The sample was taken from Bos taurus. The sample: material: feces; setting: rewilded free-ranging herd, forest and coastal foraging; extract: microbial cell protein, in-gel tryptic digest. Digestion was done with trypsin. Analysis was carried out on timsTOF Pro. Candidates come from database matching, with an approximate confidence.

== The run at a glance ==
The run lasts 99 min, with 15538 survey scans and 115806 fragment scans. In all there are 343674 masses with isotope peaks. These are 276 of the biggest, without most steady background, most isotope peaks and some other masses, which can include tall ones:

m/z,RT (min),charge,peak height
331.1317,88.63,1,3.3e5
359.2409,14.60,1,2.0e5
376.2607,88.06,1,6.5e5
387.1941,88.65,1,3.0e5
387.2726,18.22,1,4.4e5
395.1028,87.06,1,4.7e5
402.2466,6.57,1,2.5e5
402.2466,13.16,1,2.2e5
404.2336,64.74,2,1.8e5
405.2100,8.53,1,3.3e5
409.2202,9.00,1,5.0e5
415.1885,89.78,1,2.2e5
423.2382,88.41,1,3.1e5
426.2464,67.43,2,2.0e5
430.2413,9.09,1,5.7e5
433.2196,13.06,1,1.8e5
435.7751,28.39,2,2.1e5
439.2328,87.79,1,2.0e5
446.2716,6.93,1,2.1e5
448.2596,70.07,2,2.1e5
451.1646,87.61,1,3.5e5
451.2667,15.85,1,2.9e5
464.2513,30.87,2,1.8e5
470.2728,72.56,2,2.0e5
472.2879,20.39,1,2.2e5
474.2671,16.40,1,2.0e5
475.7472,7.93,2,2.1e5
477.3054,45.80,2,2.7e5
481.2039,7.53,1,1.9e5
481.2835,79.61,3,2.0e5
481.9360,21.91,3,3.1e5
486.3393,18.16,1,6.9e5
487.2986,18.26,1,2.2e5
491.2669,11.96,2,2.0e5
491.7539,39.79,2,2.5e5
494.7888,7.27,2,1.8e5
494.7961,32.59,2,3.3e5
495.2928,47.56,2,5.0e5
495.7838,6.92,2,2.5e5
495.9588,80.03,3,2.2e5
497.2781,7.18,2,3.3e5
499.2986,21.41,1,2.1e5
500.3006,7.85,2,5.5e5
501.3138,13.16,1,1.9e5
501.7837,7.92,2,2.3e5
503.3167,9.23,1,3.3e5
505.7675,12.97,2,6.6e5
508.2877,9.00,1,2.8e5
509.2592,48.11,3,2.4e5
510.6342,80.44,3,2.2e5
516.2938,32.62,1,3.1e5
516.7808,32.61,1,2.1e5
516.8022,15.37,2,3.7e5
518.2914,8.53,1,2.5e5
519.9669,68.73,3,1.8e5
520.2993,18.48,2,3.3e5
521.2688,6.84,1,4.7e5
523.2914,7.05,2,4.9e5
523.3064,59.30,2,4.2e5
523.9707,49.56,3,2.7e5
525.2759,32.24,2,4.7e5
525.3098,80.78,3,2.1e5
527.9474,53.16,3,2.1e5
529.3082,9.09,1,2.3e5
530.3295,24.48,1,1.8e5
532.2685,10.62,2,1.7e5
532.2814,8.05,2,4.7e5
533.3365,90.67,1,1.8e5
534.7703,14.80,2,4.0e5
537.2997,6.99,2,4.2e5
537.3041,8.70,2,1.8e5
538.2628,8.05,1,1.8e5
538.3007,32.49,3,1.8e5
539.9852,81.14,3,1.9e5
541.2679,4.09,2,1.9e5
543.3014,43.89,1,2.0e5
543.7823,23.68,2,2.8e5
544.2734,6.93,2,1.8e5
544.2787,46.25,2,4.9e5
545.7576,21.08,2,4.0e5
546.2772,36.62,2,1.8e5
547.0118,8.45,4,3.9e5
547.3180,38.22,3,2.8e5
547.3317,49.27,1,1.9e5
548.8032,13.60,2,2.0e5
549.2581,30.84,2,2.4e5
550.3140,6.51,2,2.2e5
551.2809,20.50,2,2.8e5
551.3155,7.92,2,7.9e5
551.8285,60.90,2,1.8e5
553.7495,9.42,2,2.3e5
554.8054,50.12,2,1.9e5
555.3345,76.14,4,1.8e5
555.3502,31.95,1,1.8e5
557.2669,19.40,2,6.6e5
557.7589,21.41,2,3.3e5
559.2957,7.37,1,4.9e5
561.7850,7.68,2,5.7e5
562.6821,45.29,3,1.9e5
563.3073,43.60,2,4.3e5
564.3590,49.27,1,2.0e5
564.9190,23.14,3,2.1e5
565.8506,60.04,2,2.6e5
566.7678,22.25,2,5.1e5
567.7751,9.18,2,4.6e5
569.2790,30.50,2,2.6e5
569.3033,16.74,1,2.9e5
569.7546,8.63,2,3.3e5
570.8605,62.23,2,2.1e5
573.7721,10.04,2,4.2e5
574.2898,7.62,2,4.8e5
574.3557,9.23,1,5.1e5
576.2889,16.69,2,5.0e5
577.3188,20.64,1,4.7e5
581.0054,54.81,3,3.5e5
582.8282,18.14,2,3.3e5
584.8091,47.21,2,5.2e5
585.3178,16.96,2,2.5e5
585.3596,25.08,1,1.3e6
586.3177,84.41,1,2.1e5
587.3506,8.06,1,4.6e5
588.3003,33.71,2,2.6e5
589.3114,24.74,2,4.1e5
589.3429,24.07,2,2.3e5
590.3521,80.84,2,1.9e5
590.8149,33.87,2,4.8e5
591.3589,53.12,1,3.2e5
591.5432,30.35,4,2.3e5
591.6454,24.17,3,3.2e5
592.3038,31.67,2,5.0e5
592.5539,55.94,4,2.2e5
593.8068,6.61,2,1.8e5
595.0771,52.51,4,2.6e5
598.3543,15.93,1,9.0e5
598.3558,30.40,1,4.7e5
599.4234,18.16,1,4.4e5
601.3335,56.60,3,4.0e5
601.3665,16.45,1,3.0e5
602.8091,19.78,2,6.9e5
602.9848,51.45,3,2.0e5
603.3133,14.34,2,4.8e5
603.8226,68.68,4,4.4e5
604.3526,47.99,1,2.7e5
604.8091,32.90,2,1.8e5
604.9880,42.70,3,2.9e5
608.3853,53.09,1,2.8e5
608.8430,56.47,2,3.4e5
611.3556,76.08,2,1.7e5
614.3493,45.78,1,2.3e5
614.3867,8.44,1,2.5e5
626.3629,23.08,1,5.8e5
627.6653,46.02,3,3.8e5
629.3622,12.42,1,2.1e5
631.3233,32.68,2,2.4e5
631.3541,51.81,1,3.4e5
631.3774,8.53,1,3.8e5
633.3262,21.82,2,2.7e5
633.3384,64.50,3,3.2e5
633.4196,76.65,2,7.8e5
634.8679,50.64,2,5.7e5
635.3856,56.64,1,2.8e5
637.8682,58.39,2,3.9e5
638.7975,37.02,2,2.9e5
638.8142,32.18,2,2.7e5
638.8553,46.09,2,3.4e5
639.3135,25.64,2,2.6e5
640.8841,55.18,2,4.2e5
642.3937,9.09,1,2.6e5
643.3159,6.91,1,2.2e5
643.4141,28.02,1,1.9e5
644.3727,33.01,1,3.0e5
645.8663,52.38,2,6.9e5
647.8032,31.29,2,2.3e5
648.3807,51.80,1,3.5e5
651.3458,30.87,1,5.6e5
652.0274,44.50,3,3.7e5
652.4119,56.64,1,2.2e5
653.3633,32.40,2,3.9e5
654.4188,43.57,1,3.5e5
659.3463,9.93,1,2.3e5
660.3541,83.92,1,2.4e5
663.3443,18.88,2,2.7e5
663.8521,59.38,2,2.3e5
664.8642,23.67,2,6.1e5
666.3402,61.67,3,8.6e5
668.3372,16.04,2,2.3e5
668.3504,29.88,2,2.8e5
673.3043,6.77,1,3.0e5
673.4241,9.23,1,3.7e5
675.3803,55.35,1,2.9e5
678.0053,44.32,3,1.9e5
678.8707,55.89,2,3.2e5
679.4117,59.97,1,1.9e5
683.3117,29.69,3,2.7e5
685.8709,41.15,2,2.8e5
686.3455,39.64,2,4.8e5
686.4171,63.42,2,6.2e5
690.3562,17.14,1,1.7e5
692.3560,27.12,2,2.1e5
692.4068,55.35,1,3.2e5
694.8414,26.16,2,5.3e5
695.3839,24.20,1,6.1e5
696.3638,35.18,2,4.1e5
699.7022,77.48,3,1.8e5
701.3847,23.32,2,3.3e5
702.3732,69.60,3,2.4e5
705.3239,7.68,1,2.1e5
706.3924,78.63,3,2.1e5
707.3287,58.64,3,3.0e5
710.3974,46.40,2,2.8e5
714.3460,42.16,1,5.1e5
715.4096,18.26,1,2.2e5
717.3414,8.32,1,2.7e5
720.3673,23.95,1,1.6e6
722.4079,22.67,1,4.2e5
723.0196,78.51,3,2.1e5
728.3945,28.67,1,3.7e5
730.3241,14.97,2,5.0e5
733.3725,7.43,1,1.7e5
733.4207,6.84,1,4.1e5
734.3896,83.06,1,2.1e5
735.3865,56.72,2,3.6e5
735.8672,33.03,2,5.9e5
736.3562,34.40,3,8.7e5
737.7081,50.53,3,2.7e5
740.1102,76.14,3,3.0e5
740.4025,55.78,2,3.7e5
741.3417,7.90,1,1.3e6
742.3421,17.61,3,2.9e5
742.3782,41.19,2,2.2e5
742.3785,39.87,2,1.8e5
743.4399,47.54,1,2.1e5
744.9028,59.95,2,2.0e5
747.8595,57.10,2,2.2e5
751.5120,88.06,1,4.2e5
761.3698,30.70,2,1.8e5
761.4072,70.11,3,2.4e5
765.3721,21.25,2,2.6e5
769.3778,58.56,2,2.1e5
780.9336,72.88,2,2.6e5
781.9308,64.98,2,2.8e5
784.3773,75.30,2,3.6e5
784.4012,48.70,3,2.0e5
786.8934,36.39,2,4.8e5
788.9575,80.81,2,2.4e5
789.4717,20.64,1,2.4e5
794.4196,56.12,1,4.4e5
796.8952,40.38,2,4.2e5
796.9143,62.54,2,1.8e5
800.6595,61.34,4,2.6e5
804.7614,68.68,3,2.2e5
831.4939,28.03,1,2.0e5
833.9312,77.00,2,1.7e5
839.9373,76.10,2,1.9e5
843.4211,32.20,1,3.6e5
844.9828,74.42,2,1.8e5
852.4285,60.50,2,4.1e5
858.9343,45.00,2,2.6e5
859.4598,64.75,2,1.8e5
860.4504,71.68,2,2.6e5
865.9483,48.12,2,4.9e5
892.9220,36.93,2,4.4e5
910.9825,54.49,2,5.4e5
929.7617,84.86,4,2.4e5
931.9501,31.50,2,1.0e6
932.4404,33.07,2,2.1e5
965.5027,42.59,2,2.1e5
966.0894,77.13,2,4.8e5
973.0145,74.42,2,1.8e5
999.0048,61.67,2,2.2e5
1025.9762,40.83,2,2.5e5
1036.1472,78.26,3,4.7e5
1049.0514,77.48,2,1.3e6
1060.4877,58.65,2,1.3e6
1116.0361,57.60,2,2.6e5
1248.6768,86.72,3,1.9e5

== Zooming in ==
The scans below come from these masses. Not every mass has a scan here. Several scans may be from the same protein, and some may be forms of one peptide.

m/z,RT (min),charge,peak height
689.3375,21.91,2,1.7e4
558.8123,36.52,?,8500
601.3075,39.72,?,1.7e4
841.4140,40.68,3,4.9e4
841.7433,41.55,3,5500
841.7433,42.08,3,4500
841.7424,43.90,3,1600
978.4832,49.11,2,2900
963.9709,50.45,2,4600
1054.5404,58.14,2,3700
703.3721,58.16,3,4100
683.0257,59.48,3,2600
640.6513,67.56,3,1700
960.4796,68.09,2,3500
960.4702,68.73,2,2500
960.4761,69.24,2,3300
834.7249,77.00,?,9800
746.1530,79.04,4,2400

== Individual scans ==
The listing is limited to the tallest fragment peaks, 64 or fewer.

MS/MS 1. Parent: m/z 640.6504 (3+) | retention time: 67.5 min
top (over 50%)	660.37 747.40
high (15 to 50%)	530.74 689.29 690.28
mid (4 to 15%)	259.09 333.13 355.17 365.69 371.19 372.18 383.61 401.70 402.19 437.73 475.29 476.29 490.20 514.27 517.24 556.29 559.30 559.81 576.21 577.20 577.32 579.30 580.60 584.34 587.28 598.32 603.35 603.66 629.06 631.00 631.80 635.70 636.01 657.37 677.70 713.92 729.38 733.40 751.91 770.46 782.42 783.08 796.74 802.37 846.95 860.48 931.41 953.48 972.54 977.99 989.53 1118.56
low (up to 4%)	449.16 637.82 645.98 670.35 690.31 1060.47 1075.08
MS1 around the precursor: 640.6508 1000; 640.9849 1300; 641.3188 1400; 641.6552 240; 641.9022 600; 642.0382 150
Peak assignments:
475.29,y4
603.35,y5
660.37,y6
747.40,y7
860.48,y8
989.53,y9
1118.56,y10
333.13,b3
576.21,b5
689.29,b6
802.37,b7
931.41,b8
1060.47,b9
729.38,y7-H2O
365.69,y7-NH3²⁺
259.09,internal-Q[+0.9840]E
372.18,internal-IQ[+0.9840]E
Match: NM[+15.9949]ADQIIQ[+0.9840]EISGQIQSK
Chance of being right: 0.85
Other possibilities: NM[+15.9949]ADQ[+0.9840]IIQEISGQIQSK 0.05
From: Transketolase (TKT, Q6B855)

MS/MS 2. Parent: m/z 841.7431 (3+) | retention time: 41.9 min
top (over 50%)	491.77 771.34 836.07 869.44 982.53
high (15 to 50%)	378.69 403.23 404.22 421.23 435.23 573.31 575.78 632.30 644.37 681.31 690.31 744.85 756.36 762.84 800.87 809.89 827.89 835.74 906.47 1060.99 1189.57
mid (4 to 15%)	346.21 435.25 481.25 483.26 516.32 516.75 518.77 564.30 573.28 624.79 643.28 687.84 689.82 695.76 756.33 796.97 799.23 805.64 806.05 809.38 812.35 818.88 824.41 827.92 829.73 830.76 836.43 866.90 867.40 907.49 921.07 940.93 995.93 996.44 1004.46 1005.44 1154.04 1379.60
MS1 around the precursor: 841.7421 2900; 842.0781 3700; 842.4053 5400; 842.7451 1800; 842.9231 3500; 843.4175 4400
Peak assignments:
346.21,y3
403.23,y4
516.32,y5
644.37,y6
906.47,y8
632.30,y11²⁺
689.82,y12²⁺
771.34,y13²⁺
827.89,y14²⁺
756.36,b7
378.69,b7²⁺
869.44,b8
435.23,b8²⁺
982.53,b9
491.77,b9²⁺
573.31,b10²⁺
687.84,b12²⁺
744.85,b13²⁺
809.38,b14²⁺
866.90,b15²⁺
1004.46,b17²⁺
1060.99,b18²⁺
681.31,y12-NH3²⁺
762.84,y13-NH3²⁺
818.88,y14-H2O²⁺
483.26,b9-NH3²⁺
564.30,b10-H2O²⁺
800.87,b14-NH3²⁺
995.93,b17-NH3²⁺
835.74,precursor-H2O³⁺
836.07,precursor-NH3³⁺
690.31,y12²⁺ iso1
809.89,b14²⁺ iso1
Match: TSRPENAIIYN[+0.9840]NNEDFQIGQAK
Chance of being right: 0.55
Other possibilities: TSRPENAIIYNN[+0.9840]NEDFQIGQAK 0.40
From: a variant or close relative of Transketolase (TKT, Q6B855)

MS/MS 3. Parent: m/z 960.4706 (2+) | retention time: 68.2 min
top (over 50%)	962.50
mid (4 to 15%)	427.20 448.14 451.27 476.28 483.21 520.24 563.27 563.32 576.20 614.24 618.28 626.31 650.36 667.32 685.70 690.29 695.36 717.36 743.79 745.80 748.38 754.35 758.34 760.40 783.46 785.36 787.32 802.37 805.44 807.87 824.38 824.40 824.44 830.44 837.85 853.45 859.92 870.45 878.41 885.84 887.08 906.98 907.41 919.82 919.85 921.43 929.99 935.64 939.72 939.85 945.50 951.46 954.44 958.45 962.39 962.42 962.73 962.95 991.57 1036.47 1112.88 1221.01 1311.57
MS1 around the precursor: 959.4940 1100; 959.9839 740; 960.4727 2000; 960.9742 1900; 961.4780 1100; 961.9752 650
Peak assignments: no ion series assigned
Match: unknown

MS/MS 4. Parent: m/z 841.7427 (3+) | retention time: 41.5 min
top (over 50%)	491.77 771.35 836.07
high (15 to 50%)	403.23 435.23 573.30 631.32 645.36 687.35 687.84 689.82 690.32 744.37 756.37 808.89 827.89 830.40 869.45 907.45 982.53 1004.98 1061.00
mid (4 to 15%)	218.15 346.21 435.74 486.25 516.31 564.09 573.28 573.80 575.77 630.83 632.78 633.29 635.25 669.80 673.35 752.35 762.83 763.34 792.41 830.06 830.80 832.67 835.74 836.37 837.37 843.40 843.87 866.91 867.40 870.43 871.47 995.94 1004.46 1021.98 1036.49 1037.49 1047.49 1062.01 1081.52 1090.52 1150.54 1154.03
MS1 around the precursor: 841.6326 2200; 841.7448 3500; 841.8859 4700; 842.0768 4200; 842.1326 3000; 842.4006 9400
Peak assignments:
218.15,y2
346.21,y3
403.23,y4
516.31,y5
645.36,y6
792.41,y7
907.45,y8
1036.49,y9
1150.54,y10
575.77,y10²⁺
632.78,y11²⁺
689.82,y12²⁺
771.35,y13²⁺
827.89,y14²⁺
756.37,b7
869.45,b8
435.23,b8²⁺
982.53,b9
491.77,b9²⁺
573.30,b10²⁺
687.35,b12²⁺
744.37,b13²⁺
808.89,b14²⁺
1004.46,b17²⁺
1061.00,b18²⁺
762.83,y13-NH3²⁺
1081.52,y19-NH3²⁺
995.94,b17-NH3²⁺
835.74,precursor-H2O³⁺
836.07,precursor-NH3³⁺
633.29,y11²⁺ iso1
690.32,y12²⁺ iso1
763.34,y13-NH3²⁺ iso1
1037.49,y9 iso1
Match: TSRPENAIIYNNNEDFQ[+0.9840]IGQAK
Chance of being right: 0.99
Other possibilities: -
From: a variant or close relative of Transketolase (TKT, Q6B855)

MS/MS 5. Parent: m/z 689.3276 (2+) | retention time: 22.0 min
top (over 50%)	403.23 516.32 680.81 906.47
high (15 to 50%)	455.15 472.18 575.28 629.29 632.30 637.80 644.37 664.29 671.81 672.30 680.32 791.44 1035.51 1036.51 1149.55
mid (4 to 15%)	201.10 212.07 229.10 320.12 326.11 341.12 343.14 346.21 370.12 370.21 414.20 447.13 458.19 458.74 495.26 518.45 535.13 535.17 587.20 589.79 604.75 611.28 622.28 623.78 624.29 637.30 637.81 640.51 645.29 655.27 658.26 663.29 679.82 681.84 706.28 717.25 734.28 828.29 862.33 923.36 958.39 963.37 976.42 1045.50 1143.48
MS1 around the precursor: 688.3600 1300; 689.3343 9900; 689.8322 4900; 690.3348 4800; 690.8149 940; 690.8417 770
Compared with scan 4, this peptide measures about 1145.57 Da lighter. Shared peaks include that scan's y3, y4 and y5.
Peak assignments:
346.21,y3
403.23,y4
516.32,y5
644.37,y6
791.44,y7
906.47,y8
1035.51,y9
1149.55,y10
575.28,y10²⁺
632.30,y11²⁺
229.10,b2
343.14,b3
472.18,b4
587.20,b5
734.28,b6
862.33,b7
623.78,y11-NH3²⁺
212.07,b2-NH3
326.11,b3-NH3
455.15,b4-NH3
717.25,b6-NH3
958.39,b8-NH3
1143.48,b10-NH3
706.28,a6
680.32,precursor-H2O²⁺
680.81,precursor-NH3²⁺
370.21,internal-IGQA
Match: NNNEDFQIGQAK
Chance of being right: 0.99
Other possibilities: -
From: a variant or close relative of Transketolase (TKT, Q6B855)

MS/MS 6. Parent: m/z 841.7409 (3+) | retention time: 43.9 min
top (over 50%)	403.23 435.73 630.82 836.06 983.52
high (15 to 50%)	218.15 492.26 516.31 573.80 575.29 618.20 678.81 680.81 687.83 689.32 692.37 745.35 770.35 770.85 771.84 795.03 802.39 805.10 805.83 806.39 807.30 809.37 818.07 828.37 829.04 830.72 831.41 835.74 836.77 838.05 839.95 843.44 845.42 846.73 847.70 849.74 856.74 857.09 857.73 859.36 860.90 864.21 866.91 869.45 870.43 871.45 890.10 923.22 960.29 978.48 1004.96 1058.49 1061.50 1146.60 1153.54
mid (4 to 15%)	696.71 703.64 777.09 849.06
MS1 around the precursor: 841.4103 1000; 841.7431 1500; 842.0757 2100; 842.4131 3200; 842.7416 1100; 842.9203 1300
The same precursor as scan 4, but 2 min later. A modification may sit on another residue here, which would move the fragments between the two sites. Shared peaks include that scan's y2, y4 and y5.
Peak assignments:
218.15,y2
403.23,y4
516.31,y5
575.29,y10²⁺
689.32,y12²⁺
770.85,y13²⁺
870.43,b8
435.73,b8²⁺
983.52,b9
492.26,b9²⁺
1146.60,b10
573.80,b10²⁺
630.82,b11²⁺
687.83,b12²⁺
809.37,b14²⁺
866.91,b15²⁺
1153.54,b20²⁺
680.81,y12-NH3²⁺
835.74,precursor-H2O³⁺
836.06,precursor-NH3³⁺
Match: TSRPEN[+0.9840]AIIYNNNEDFQIGQAK
Chance of being right: 0.75
Other possibilities: anything else 0.25
From: a variant or close relative of Transketolase (TKT, Q6B855), if the peptide is right

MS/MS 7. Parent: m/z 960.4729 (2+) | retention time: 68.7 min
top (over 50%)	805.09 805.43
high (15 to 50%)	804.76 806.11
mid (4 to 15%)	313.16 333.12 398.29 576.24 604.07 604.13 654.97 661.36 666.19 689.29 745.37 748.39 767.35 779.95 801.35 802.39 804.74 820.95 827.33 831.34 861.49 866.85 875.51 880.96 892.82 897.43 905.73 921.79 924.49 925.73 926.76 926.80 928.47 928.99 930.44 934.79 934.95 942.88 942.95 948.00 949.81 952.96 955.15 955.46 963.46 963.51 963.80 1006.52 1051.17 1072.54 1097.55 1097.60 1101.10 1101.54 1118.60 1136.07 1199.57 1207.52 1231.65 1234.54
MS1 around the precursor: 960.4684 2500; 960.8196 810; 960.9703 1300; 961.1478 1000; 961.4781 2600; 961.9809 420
Peak assignments:
661.36,y6
748.39,y7
861.49,y8
1231.65,y11
333.12,b3
689.29,b6
802.39,b7
930.44,b8
1101.54,y10-NH3
Match: NM[+15.9949]ADQIIQEISGQIQ[+0.9840]SK
Chance of being right: 0.30
Other possibilities: NM[+15.9949]ADQIIQEISGQ[+0.9840]IQSK 0.25; anything else 0.45
From: Transketolase (TKT, Q6B855), if the peptide is right

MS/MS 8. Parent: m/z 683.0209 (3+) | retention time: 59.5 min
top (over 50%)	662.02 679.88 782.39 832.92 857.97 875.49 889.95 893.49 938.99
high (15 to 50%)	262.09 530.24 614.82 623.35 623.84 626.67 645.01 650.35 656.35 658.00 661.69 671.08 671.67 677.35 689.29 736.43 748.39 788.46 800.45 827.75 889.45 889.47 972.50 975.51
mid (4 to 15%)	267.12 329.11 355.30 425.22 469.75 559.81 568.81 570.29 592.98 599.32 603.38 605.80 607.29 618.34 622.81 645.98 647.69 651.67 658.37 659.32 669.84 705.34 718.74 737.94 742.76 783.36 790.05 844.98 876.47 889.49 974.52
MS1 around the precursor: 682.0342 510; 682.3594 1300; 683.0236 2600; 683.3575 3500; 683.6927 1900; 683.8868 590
Peak assignments:
603.38,y5
788.46,y7
875.49,y8
623.35,y11²⁺
679.88,y12²⁺
736.43,y13²⁺
800.45,y14²⁺
857.97,y15²⁺
893.49,y16²⁺
645.01,y17³⁺
262.09,b2
689.29,b6
614.82,y11-NH3²⁺
661.69,precursor-CH4SO³⁺
677.35,precursor-NH3³⁺
662.02,precursor-CH4SO³⁺ iso1
Match: NM[+15.9949]ADQIIQEISGQIQSKK
Chance of being right: 0.99
Other possibilities: -
From: Transketolase (TKT, Q6B855)

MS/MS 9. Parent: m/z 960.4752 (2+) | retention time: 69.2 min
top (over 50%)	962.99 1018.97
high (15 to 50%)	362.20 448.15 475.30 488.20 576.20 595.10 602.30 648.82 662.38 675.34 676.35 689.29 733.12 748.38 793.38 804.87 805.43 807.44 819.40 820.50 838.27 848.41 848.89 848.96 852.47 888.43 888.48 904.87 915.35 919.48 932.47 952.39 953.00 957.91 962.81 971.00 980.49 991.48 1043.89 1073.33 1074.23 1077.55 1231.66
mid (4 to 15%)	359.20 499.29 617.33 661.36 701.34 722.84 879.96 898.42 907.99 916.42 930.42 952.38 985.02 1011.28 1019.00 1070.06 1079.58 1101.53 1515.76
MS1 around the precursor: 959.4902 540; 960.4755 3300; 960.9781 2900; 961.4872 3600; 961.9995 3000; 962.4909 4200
The same neutral mass as scan 1, in a different charge state, but 2 min later. A modification may sit on another residue here, which would move the fragments between the two sites. The peaks in common include scan 1's b5, b6 and y4.
Peak assignments:
362.20,y3
475.30,y4
661.36,y6
748.38,y7
1231.66,y11
448.15,b4
576.20,b5
689.29,b6
930.42,b8
1101.53,y10-NH3
Match: NM[+15.9949]ADQIIQEISGQ[+0.9840]IQSK
Chance of being right: 0.80
Other possibilities: anything else 0.20
From: Transketolase (TKT, Q6B855), if the peptide is right

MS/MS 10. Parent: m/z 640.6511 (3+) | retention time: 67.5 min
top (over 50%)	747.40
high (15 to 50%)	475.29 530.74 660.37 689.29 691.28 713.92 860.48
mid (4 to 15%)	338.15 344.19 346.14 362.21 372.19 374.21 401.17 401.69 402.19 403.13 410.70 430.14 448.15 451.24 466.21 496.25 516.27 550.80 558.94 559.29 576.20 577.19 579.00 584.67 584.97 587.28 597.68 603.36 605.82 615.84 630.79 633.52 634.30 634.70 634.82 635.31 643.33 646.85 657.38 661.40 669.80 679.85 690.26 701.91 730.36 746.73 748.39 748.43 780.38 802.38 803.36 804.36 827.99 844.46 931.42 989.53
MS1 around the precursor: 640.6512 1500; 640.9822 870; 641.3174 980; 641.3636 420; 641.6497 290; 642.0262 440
The same precursor as scan 1 and at about the same time. Recurring here: scan 1's b7, b8, y4, y5, y6, y7, y8 and y9.
Peak assignments:
362.21,y3
475.29,y4
603.36,y5
660.37,y6
747.40,y7
374.21,y7²⁺
860.48,y8
989.53,y9
448.15,b4
576.20,b5
689.29,b6
802.38,b7
931.42,b8
344.19,y3-H2O
643.33,y6-NH3
730.36,y7-NH3
430.14,b4-H2O
Match: NM[+15.9949]ADQIIQ[+0.9840]EISGQIQSK
Chance of being right: 0.60
Other possibilities: NM[+15.9949]ADQ[+0.9840]IIQEISGQIQSK 0.25; N[+0.9840]M[+15.9949]ADQIIQEISGQIQSK 0.05
From: Transketolase (TKT, Q6B855)

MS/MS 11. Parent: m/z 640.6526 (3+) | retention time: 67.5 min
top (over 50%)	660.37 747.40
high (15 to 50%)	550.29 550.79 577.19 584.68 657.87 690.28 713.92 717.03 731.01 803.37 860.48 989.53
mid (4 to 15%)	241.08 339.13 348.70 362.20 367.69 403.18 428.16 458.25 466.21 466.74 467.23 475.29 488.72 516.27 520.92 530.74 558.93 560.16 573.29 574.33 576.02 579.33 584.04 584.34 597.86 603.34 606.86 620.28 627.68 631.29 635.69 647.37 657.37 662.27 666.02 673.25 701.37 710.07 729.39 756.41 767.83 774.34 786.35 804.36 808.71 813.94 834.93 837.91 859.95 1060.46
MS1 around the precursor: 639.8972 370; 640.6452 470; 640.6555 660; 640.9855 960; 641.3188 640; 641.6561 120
Same precursor as scan 1 and at about the same time. A modification may sit on another residue here, which would move the fragments between the two sites. Shared peaks include scan 1's b9, y4, y5, y6, y7, y8 and y9.
Peak assignments:
362.20,y3
475.29,y4
603.34,y5
660.37,y6
747.40,y7
860.48,y8
989.53,y9
577.19,b5
690.28,b6
803.37,b7
1060.46,b9
729.39,y7-H2O
550.29,y10-H2O²⁺
560.16,b5-NH3
673.25,b6-NH3
550.79,y10-H2O²⁺ iso1
Match: N[+0.9840]M[+15.9949]ADQIIQEISGQIQSK
Chance of being right: 0.55
Other possibilities: NM[+15.9949]ADQ[+0.9840]IIQEISGQIQSK 0.45
From: Transketolase (TKT, Q6B855)

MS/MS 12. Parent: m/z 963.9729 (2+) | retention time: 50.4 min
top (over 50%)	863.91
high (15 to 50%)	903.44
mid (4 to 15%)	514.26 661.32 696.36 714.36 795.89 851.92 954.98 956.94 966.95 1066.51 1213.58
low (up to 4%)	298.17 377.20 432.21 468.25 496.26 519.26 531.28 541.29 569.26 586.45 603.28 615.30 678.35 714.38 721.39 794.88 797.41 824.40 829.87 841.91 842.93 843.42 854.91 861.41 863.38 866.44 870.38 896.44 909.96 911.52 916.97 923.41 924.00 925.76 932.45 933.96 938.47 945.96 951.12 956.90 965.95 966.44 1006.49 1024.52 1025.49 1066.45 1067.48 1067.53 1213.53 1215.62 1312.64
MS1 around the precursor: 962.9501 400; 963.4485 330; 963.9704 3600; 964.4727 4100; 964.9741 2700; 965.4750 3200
Peak assignments:
377.20,y3
903.44,y9
1066.51,y10
1213.58,y11
1312.64,y12
863.91,y16²⁺
298.17,b3
514.26,b5
615.30,b6
714.36,b7
1024.52,b9
854.91,y16-H2O²⁺
696.36,b7-H2O
843.42,b8-H2O
1006.49,b9-H2O
954.98,precursor-H2O²⁺
661.32,internal-PTS[+27.9949]TVF
Match: SIPTS[+27.9949]TVFYPSDGVATEK
Chance of being right: 0.20
Other possibilities: SIPT[+27.9949]STVFYPSDGVATEK 0.10; SIPTST[+27.9949]VFYPSDGVATEK 0.10; anything else 0.60
From: a variant or close relative of Transketolase (TKT, Q6B855), if the peptide is right

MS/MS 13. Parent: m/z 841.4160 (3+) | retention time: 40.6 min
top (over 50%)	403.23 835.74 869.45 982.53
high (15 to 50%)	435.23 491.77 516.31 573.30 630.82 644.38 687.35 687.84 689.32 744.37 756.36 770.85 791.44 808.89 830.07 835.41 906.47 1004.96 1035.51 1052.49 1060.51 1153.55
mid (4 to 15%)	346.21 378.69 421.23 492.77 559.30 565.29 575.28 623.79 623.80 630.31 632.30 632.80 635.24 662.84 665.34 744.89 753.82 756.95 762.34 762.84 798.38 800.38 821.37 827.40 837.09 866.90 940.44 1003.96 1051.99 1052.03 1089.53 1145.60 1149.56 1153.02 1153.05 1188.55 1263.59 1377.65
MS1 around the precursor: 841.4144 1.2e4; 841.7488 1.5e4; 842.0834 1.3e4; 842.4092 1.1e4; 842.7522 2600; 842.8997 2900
Compared with scan 4, this peptide measures about 0.98 Da lighter. Recurring here: scan 4's b9²⁺, b10²⁺, b12²⁺, b13²⁺, b14²⁺, y3, y4 and y5. Moved by the same mass, divided by the ion's charge: scan 4's b17²⁺ to 1003.96, b18²⁺ to 1060.51, y6 to 644.38, y7 to 791.44, y8 to 906.47.
Peak assignments:
346.21,y3
403.23,y4
516.31,y5
644.38,y6
791.44,y7
906.47,y8
1035.51,y9
1149.56,y10
575.28,y10²⁺
1263.59,y11
632.30,y11²⁺
1377.65,y12
689.32,y12²⁺
770.85,y13²⁺
827.40,y14²⁺
1089.53,y19²⁺
756.36,b7
378.69,b7²⁺
869.45,b8
435.23,b8²⁺
982.53,b9
491.77,b9²⁺
1145.60,b10
573.30,b10²⁺
630.31,b11²⁺
687.35,b12²⁺
744.37,b13²⁺
808.89,b14²⁺
1003.96,b17²⁺
1060.51,b18²⁺
1153.05,b20²⁺
1188.55,b21²⁺
623.79,y11-NH3²⁺
762.34,y13-NH3²⁺
800.38,b14-NH3²⁺
1051.99,b18-NH3²⁺
835.41,precursor-H2O³⁺
835.74,precursor-NH3³⁺
632.80,y11²⁺ iso1
762.84,y13-NH3²⁺ iso1
1052.49,b18-NH3²⁺ iso1
1153.55,b20²⁺ iso1
Match: TSRPENAIIYNNNEDFQIGQAK
Chance of being right: 0.99
Other possibilities: -
From: a variant or close relative of Transketolase (TKT, Q6B855)

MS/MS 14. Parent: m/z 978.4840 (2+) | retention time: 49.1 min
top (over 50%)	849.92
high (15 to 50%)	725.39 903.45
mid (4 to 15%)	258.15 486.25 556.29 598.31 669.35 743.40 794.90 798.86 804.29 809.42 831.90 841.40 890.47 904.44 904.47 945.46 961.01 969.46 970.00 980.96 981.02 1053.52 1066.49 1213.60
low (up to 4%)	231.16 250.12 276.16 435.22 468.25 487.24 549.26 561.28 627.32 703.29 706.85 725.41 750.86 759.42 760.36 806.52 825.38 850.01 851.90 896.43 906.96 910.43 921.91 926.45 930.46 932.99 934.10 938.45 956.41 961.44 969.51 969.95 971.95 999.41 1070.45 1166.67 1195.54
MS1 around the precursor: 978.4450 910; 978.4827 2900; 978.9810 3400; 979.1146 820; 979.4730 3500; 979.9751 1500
Peak assignments:
276.16,y2
903.45,y9
1066.49,y10
1213.60,y11
750.86,y14²⁺
849.92,y16²⁺
258.15,b2
743.40,b7
890.47,b8
1053.52,b9
841.40,y16-NH3²⁺
725.39,b7-H2O
969.46,precursor-H2O²⁺
435.22,internal-STVF
Match: [+57.0215]-SIPTSTVFYPSDGVATEK
Chance of being right: 0.40
Other possibilities: anything else 0.60
From: a variant or close relative of Transketolase (TKT, Q6B855), if the peptide is right

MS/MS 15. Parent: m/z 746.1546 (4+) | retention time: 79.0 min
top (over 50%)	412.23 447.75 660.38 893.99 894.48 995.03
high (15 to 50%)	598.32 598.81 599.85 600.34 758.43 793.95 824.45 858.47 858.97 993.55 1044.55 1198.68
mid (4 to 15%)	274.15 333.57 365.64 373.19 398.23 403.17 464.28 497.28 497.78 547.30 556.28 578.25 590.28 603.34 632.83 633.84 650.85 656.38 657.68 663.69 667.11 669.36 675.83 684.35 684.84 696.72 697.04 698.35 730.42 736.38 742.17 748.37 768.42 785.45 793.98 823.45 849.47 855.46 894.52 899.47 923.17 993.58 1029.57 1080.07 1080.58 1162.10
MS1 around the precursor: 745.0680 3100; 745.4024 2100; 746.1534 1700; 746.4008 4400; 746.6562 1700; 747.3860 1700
Peak assignments:
1198.68,y10
599.85,y10²⁺
656.38,y11²⁺
758.43,y13²⁺
793.95,y14²⁺
858.47,y15²⁺
893.99,y16²⁺
995.03,y17²⁺
663.69,y17³⁺
1044.55,y18²⁺
696.72,y18³⁺
1080.07,y19²⁺
547.30,b6
274.15,b6²⁺
660.38,b7
823.45,b8
412.23,b8²⁺
894.48,b9
447.75,b9²⁺
993.55,b10
497.28,b10²⁺
598.32,b11²⁺
633.84,b12²⁺
698.35,b13²⁺
785.45,y14-NH3²⁺
849.47,y15-H2O²⁺
373.19,internal-AVW[+15.9949]
497.78,b10²⁺ iso1
598.81,b11²⁺ iso1
600.34,y10²⁺ iso1
858.97,y15²⁺ iso1
1080.58,y19²⁺ iso1
Match: GHAAPILYAVW[+15.9949]AEAGFLPESELLNLRK
Chance of being right: 0.40
Other possibilities: anything else 0.60
From: Transketolase (TKT, Q6B855), if the peptide is right

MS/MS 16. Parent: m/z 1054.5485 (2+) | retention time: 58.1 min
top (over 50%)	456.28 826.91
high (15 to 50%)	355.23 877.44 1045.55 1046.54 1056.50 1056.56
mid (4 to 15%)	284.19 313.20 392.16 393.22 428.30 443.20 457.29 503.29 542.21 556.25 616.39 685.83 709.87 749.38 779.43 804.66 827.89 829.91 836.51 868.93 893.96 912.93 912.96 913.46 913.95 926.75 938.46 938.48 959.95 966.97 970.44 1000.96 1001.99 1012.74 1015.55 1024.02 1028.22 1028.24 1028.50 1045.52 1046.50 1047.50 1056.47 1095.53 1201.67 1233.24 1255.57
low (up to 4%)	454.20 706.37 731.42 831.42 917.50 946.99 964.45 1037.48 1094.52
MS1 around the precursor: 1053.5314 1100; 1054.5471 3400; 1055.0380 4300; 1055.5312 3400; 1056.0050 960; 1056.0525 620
Peak assignments:
503.29,y4
616.39,y5
917.50,y8
826.91,y15²⁺
877.44,y16²⁺
912.96,y17²⁺
284.19,b2
355.23,b3
456.28,b4
779.43,b7
1094.52,b10
868.93,y16-NH3²⁺
1045.55,precursor-H2O²⁺
913.46,y17²⁺ iso1
1095.53,b10 iso1
Match: [+57.0215]-ILATPPEEDAPSVDITNIR
Chance of being right: 0.40
Other possibilities: anything else 0.60
From: Transketolase (TKT, Q6B855), if the peptide is right

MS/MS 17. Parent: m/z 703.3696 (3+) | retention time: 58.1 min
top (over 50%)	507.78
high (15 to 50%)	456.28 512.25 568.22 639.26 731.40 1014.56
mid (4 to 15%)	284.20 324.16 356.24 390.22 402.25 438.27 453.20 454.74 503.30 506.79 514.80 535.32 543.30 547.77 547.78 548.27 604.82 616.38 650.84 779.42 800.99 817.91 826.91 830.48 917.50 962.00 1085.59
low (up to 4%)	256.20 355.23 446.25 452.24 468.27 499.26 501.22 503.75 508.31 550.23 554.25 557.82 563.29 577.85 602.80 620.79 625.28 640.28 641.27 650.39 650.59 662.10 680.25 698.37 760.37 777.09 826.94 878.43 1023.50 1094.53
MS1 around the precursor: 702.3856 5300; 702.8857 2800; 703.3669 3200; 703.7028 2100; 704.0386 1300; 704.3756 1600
Peak assignments:
402.25,y3
503.30,y4
616.38,y5
731.40,y6
830.48,y7
917.50,y8
1014.56,y9
507.78,y9²⁺
1085.59,y10
543.30,y10²⁺
826.91,y15²⁺
284.20,b2
355.23,b3
456.28,b4
650.39,b6
779.42,b7
1023.50,b9
1094.53,b10
499.26,y9-NH3²⁺
817.91,y15-H2O²⁺
438.27,b4-H2O
535.32,b5-H2O
256.20,a2
324.16,internal-PPE
453.20,internal-PPEE
568.22,internal-PPEED
639.26,internal-PPEEDA
Match: [+57.0215]-ILATPPEEDAPSVDITNIR
Chance of being right: 0.65
Other possibilities: anything else 0.35
From: Transketolase (TKT, Q6B855), if the peptide is right

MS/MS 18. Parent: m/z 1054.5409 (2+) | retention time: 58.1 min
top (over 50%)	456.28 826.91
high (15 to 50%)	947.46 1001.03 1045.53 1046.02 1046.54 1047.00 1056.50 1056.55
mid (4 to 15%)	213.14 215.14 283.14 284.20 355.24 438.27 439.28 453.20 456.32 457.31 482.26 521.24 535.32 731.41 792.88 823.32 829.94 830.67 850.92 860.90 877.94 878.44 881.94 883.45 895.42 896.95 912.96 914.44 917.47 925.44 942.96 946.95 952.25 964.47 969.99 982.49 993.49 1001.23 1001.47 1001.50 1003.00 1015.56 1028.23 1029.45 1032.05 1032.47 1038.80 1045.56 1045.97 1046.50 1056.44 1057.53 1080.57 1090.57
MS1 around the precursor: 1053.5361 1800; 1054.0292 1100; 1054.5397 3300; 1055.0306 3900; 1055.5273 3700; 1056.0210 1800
Peak assignments: no ion series assigned
Match: unidentified

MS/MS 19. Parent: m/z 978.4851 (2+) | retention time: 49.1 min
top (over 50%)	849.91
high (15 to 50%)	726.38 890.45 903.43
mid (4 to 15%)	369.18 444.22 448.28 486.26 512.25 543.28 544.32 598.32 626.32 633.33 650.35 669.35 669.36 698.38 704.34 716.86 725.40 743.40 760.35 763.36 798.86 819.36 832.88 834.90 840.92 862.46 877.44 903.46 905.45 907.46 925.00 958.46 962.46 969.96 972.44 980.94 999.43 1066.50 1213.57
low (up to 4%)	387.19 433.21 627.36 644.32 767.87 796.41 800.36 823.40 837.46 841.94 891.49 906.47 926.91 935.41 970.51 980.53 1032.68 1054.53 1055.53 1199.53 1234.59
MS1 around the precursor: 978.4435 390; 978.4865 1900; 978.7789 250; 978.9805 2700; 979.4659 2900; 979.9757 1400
Peak assignments:
903.43,y9
1066.50,y10
1213.57,y11
849.91,y16²⁺
906.47,y17²⁺
543.28,b5
644.32,b6
743.40,b7
890.45,b8
840.92,y16-H2O²⁺
626.32,b6-H2O
725.40,b7-H2O
969.96,precursor-NH3²⁺
486.26,internal-PTSTV
Match: [+57.0215]-SIPTSTVFYPSDGVATEK
Chance of being right: 0.40
Other possibilities: anything else 0.60
From: a variant or close relative of Transketolase (TKT, Q6B855), if the peptide is right

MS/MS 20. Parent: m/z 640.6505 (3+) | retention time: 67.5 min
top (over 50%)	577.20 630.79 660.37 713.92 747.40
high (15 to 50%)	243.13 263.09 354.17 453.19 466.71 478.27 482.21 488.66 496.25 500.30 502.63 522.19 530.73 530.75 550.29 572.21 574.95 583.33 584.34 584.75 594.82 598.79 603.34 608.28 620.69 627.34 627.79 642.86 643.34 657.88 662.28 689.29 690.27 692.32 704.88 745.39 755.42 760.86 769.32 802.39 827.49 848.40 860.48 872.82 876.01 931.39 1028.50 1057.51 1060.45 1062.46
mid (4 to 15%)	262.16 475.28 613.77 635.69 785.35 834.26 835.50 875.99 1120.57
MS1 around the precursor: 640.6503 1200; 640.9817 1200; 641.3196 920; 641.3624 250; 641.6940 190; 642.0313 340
Same precursor as scan 1 and at about the same time. A modification may sit on another residue here, which would move the fragments between the two sites. The peaks in common include scan 1's b9, y4, y5, y6, y7 and y8.
Peak assignments:
475.28,y4
603.34,y5
660.37,y6
747.40,y7
860.48,y8
577.20,b5
690.27,b6
1060.45,b9
643.34,y6-NH3
550.29,y10-H2O²⁺
785.35,b7-H2O
662.28,a6
Match: N[+0.9840]M[+15.9949]ADQIIQEISGQIQSK
Chance of being right: 0.65
Other possibilities: NM[+15.9949]ADQ[+0.9840]IIQEISGQIQSK 0.20; anything else 0.15
From: Transketolase (TKT, Q6B855)

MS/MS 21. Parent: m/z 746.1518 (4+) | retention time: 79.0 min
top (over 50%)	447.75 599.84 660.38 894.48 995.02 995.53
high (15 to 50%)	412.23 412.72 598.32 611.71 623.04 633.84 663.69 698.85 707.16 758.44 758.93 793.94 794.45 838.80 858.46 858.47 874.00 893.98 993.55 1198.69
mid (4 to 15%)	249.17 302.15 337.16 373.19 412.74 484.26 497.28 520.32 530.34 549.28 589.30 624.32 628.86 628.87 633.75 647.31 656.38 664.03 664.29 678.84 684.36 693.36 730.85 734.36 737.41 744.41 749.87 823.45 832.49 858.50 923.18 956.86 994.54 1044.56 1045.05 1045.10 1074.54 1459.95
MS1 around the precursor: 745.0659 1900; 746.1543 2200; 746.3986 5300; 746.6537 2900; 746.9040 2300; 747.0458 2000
Peak assignments:
530.34,y4
1198.69,y10
599.84,y10²⁺
656.38,y11²⁺
758.44,y13²⁺
793.94,y14²⁺
858.47,y15²⁺
893.98,y16²⁺
995.02,y17²⁺
663.69,y17³⁺
1044.56,y18²⁺
337.16,b4
660.38,b7
823.45,b8
412.23,b8²⁺
894.48,b9
447.75,b9²⁺
993.55,b10
497.28,b10²⁺
598.32,b11²⁺
633.84,b12²⁺
589.30,b11-H2O²⁺
994.54,precursor³⁺
302.15,internal-VW[+15.9949]
373.19,internal-AVW[+15.9949]
794.45,y14²⁺ iso1
995.53,y17²⁺ iso1
Match: GHAAPILYAVW[+15.9949]AEAGFLPESELLNLRK
Chance of being right: 0.40
Other possibilities: anything else 0.60
From: Transketolase (TKT, Q6B855), if the peptide is right

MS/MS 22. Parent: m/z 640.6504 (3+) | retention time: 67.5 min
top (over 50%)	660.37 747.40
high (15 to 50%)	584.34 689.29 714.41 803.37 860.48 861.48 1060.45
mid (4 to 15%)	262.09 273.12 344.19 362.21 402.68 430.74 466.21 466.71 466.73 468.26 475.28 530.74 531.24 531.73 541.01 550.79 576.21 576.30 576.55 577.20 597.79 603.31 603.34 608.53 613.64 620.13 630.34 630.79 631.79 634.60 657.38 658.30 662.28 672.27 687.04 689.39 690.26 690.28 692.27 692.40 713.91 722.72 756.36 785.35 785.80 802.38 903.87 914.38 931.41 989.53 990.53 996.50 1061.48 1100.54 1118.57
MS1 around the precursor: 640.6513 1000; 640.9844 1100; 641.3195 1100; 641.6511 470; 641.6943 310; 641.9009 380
The same precursor as scan 1 and at about the same time. The peaks in common include that scan's b9, y4, y5, y6, y7, y8, y9 and y10.
Peak assignments:
475.28,y4
603.34,y5
660.37,y6
747.40,y7
860.48,y8
430.74,y8²⁺
989.53,y9
1118.57,y10
262.09,b2
576.21,b5
689.29,b6
802.38,b7
931.41,b8
1060.45,b9
344.19,y3-H2O
1100.54,y10-H2O
550.79,y10-H2O²⁺
672.27,b6-NH3
785.35,b7-NH3
914.38,b8-NH3
273.12,internal-SGQ
990.53,y9 iso1
Match: NM[+15.9949]ADQIIQ[+0.9840]EISGQIQSK
Chance of being right: 0.98
Other possibilities: -
From: Transketolase (TKT, Q6B855)

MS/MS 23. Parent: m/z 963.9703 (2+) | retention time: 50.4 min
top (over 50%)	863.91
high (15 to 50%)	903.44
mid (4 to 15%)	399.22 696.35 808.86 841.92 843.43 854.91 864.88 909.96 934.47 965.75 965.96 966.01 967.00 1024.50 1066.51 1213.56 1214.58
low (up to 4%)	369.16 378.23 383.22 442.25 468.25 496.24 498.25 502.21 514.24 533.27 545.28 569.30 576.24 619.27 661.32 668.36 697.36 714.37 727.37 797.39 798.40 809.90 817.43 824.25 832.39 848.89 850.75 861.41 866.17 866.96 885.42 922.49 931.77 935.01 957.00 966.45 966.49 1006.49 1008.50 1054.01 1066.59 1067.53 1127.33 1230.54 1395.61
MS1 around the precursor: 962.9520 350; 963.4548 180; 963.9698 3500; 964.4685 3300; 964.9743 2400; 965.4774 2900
Peak assignments:
903.44,y9
1066.51,y10
1213.56,y11
863.91,y16²⁺
399.22,b4
514.24,b5
714.37,b7
1024.50,b9
885.42,y9-H2O
854.91,y16-H2O²⁺
496.24,b5-H2O
696.35,b7-H2O
843.43,b8-H2O
1006.49,b9-H2O
661.32,internal-PTS[+27.9949]TVF
Match: SIPTS[+27.9949]TVFYPSDGVATEK
Chance of being right: 0.30
Other possibilities: anything else 0.70
From: a variant or close relative of Transketolase (TKT, Q6B855), if the peptide is right

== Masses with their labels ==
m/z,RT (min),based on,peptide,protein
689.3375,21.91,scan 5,NNNEDFQIGQAK,a variant or close relative of TKT
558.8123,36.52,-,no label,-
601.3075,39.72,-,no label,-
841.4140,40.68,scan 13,TSRPENAIIYNNNEDFQIGQAK,a variant or close relative of TKT
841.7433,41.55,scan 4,TSRPENAIIYNNNEDFQ[+0.9840]IGQAK,a variant or close relative of TKT
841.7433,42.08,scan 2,TSRPENAIIYN[+0.9840]NNEDFQIGQAK (site uncertain),a variant or close relative of TKT
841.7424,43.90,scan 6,TSRPEN[+0.9840]AIIYNNNEDFQIGQAK (uncertain),"a variant or close relative of TKT, if the peptide is right"
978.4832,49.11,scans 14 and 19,[+57.0215]-SIPTSTVFYPSDGVATEK (only a guess),"a variant or close relative of TKT, if the peptide is right"
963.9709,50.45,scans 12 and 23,SIPTS[+27.9949]TVFYPSDGVATEK (only a guess),"a variant or close relative of TKT, if the peptide is right"
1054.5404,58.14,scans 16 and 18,[+57.0215]-ILATPPEEDAPSVDITNIR (only a guess),"TKT, if the peptide is right"
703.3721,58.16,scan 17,[+57.0215]-ILATPPEEDAPSVDITNIR (uncertain),"TKT, if the peptide is right"
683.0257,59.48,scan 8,NM[+15.9949]ADQIIQEISGQIQSKK,TKT
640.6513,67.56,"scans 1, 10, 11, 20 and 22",NM[+15.9949]ADQIIQ[+0.9840]EISGQIQSK,TKT
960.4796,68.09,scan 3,no label,-
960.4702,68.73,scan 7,NM[+15.9949]ADQIIQEISGQIQ[+0.9840]SK (only a guess),"TKT, if the peptide is right"
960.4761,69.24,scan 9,NM[+15.9949]ADQIIQEISGQ[+0.9840]IQSK (uncertain),"TKT, if the peptide is right"
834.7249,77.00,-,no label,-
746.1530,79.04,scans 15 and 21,GHAAPILYAVW[+15.9949]AEAGFLPESELLNLRK (only a guess),"TKT, if the peptide is right"

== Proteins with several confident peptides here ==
- Scans 1, 2, 4, 5, 8, 10, 11, 13, 20 and 22: 4 peptides of Transketolase (TKT, Q6B855) or of its close relatives. Scans 6, 7, 9, 12, 14, 15, 16, 17, 19, 21 and 23 may belong here too.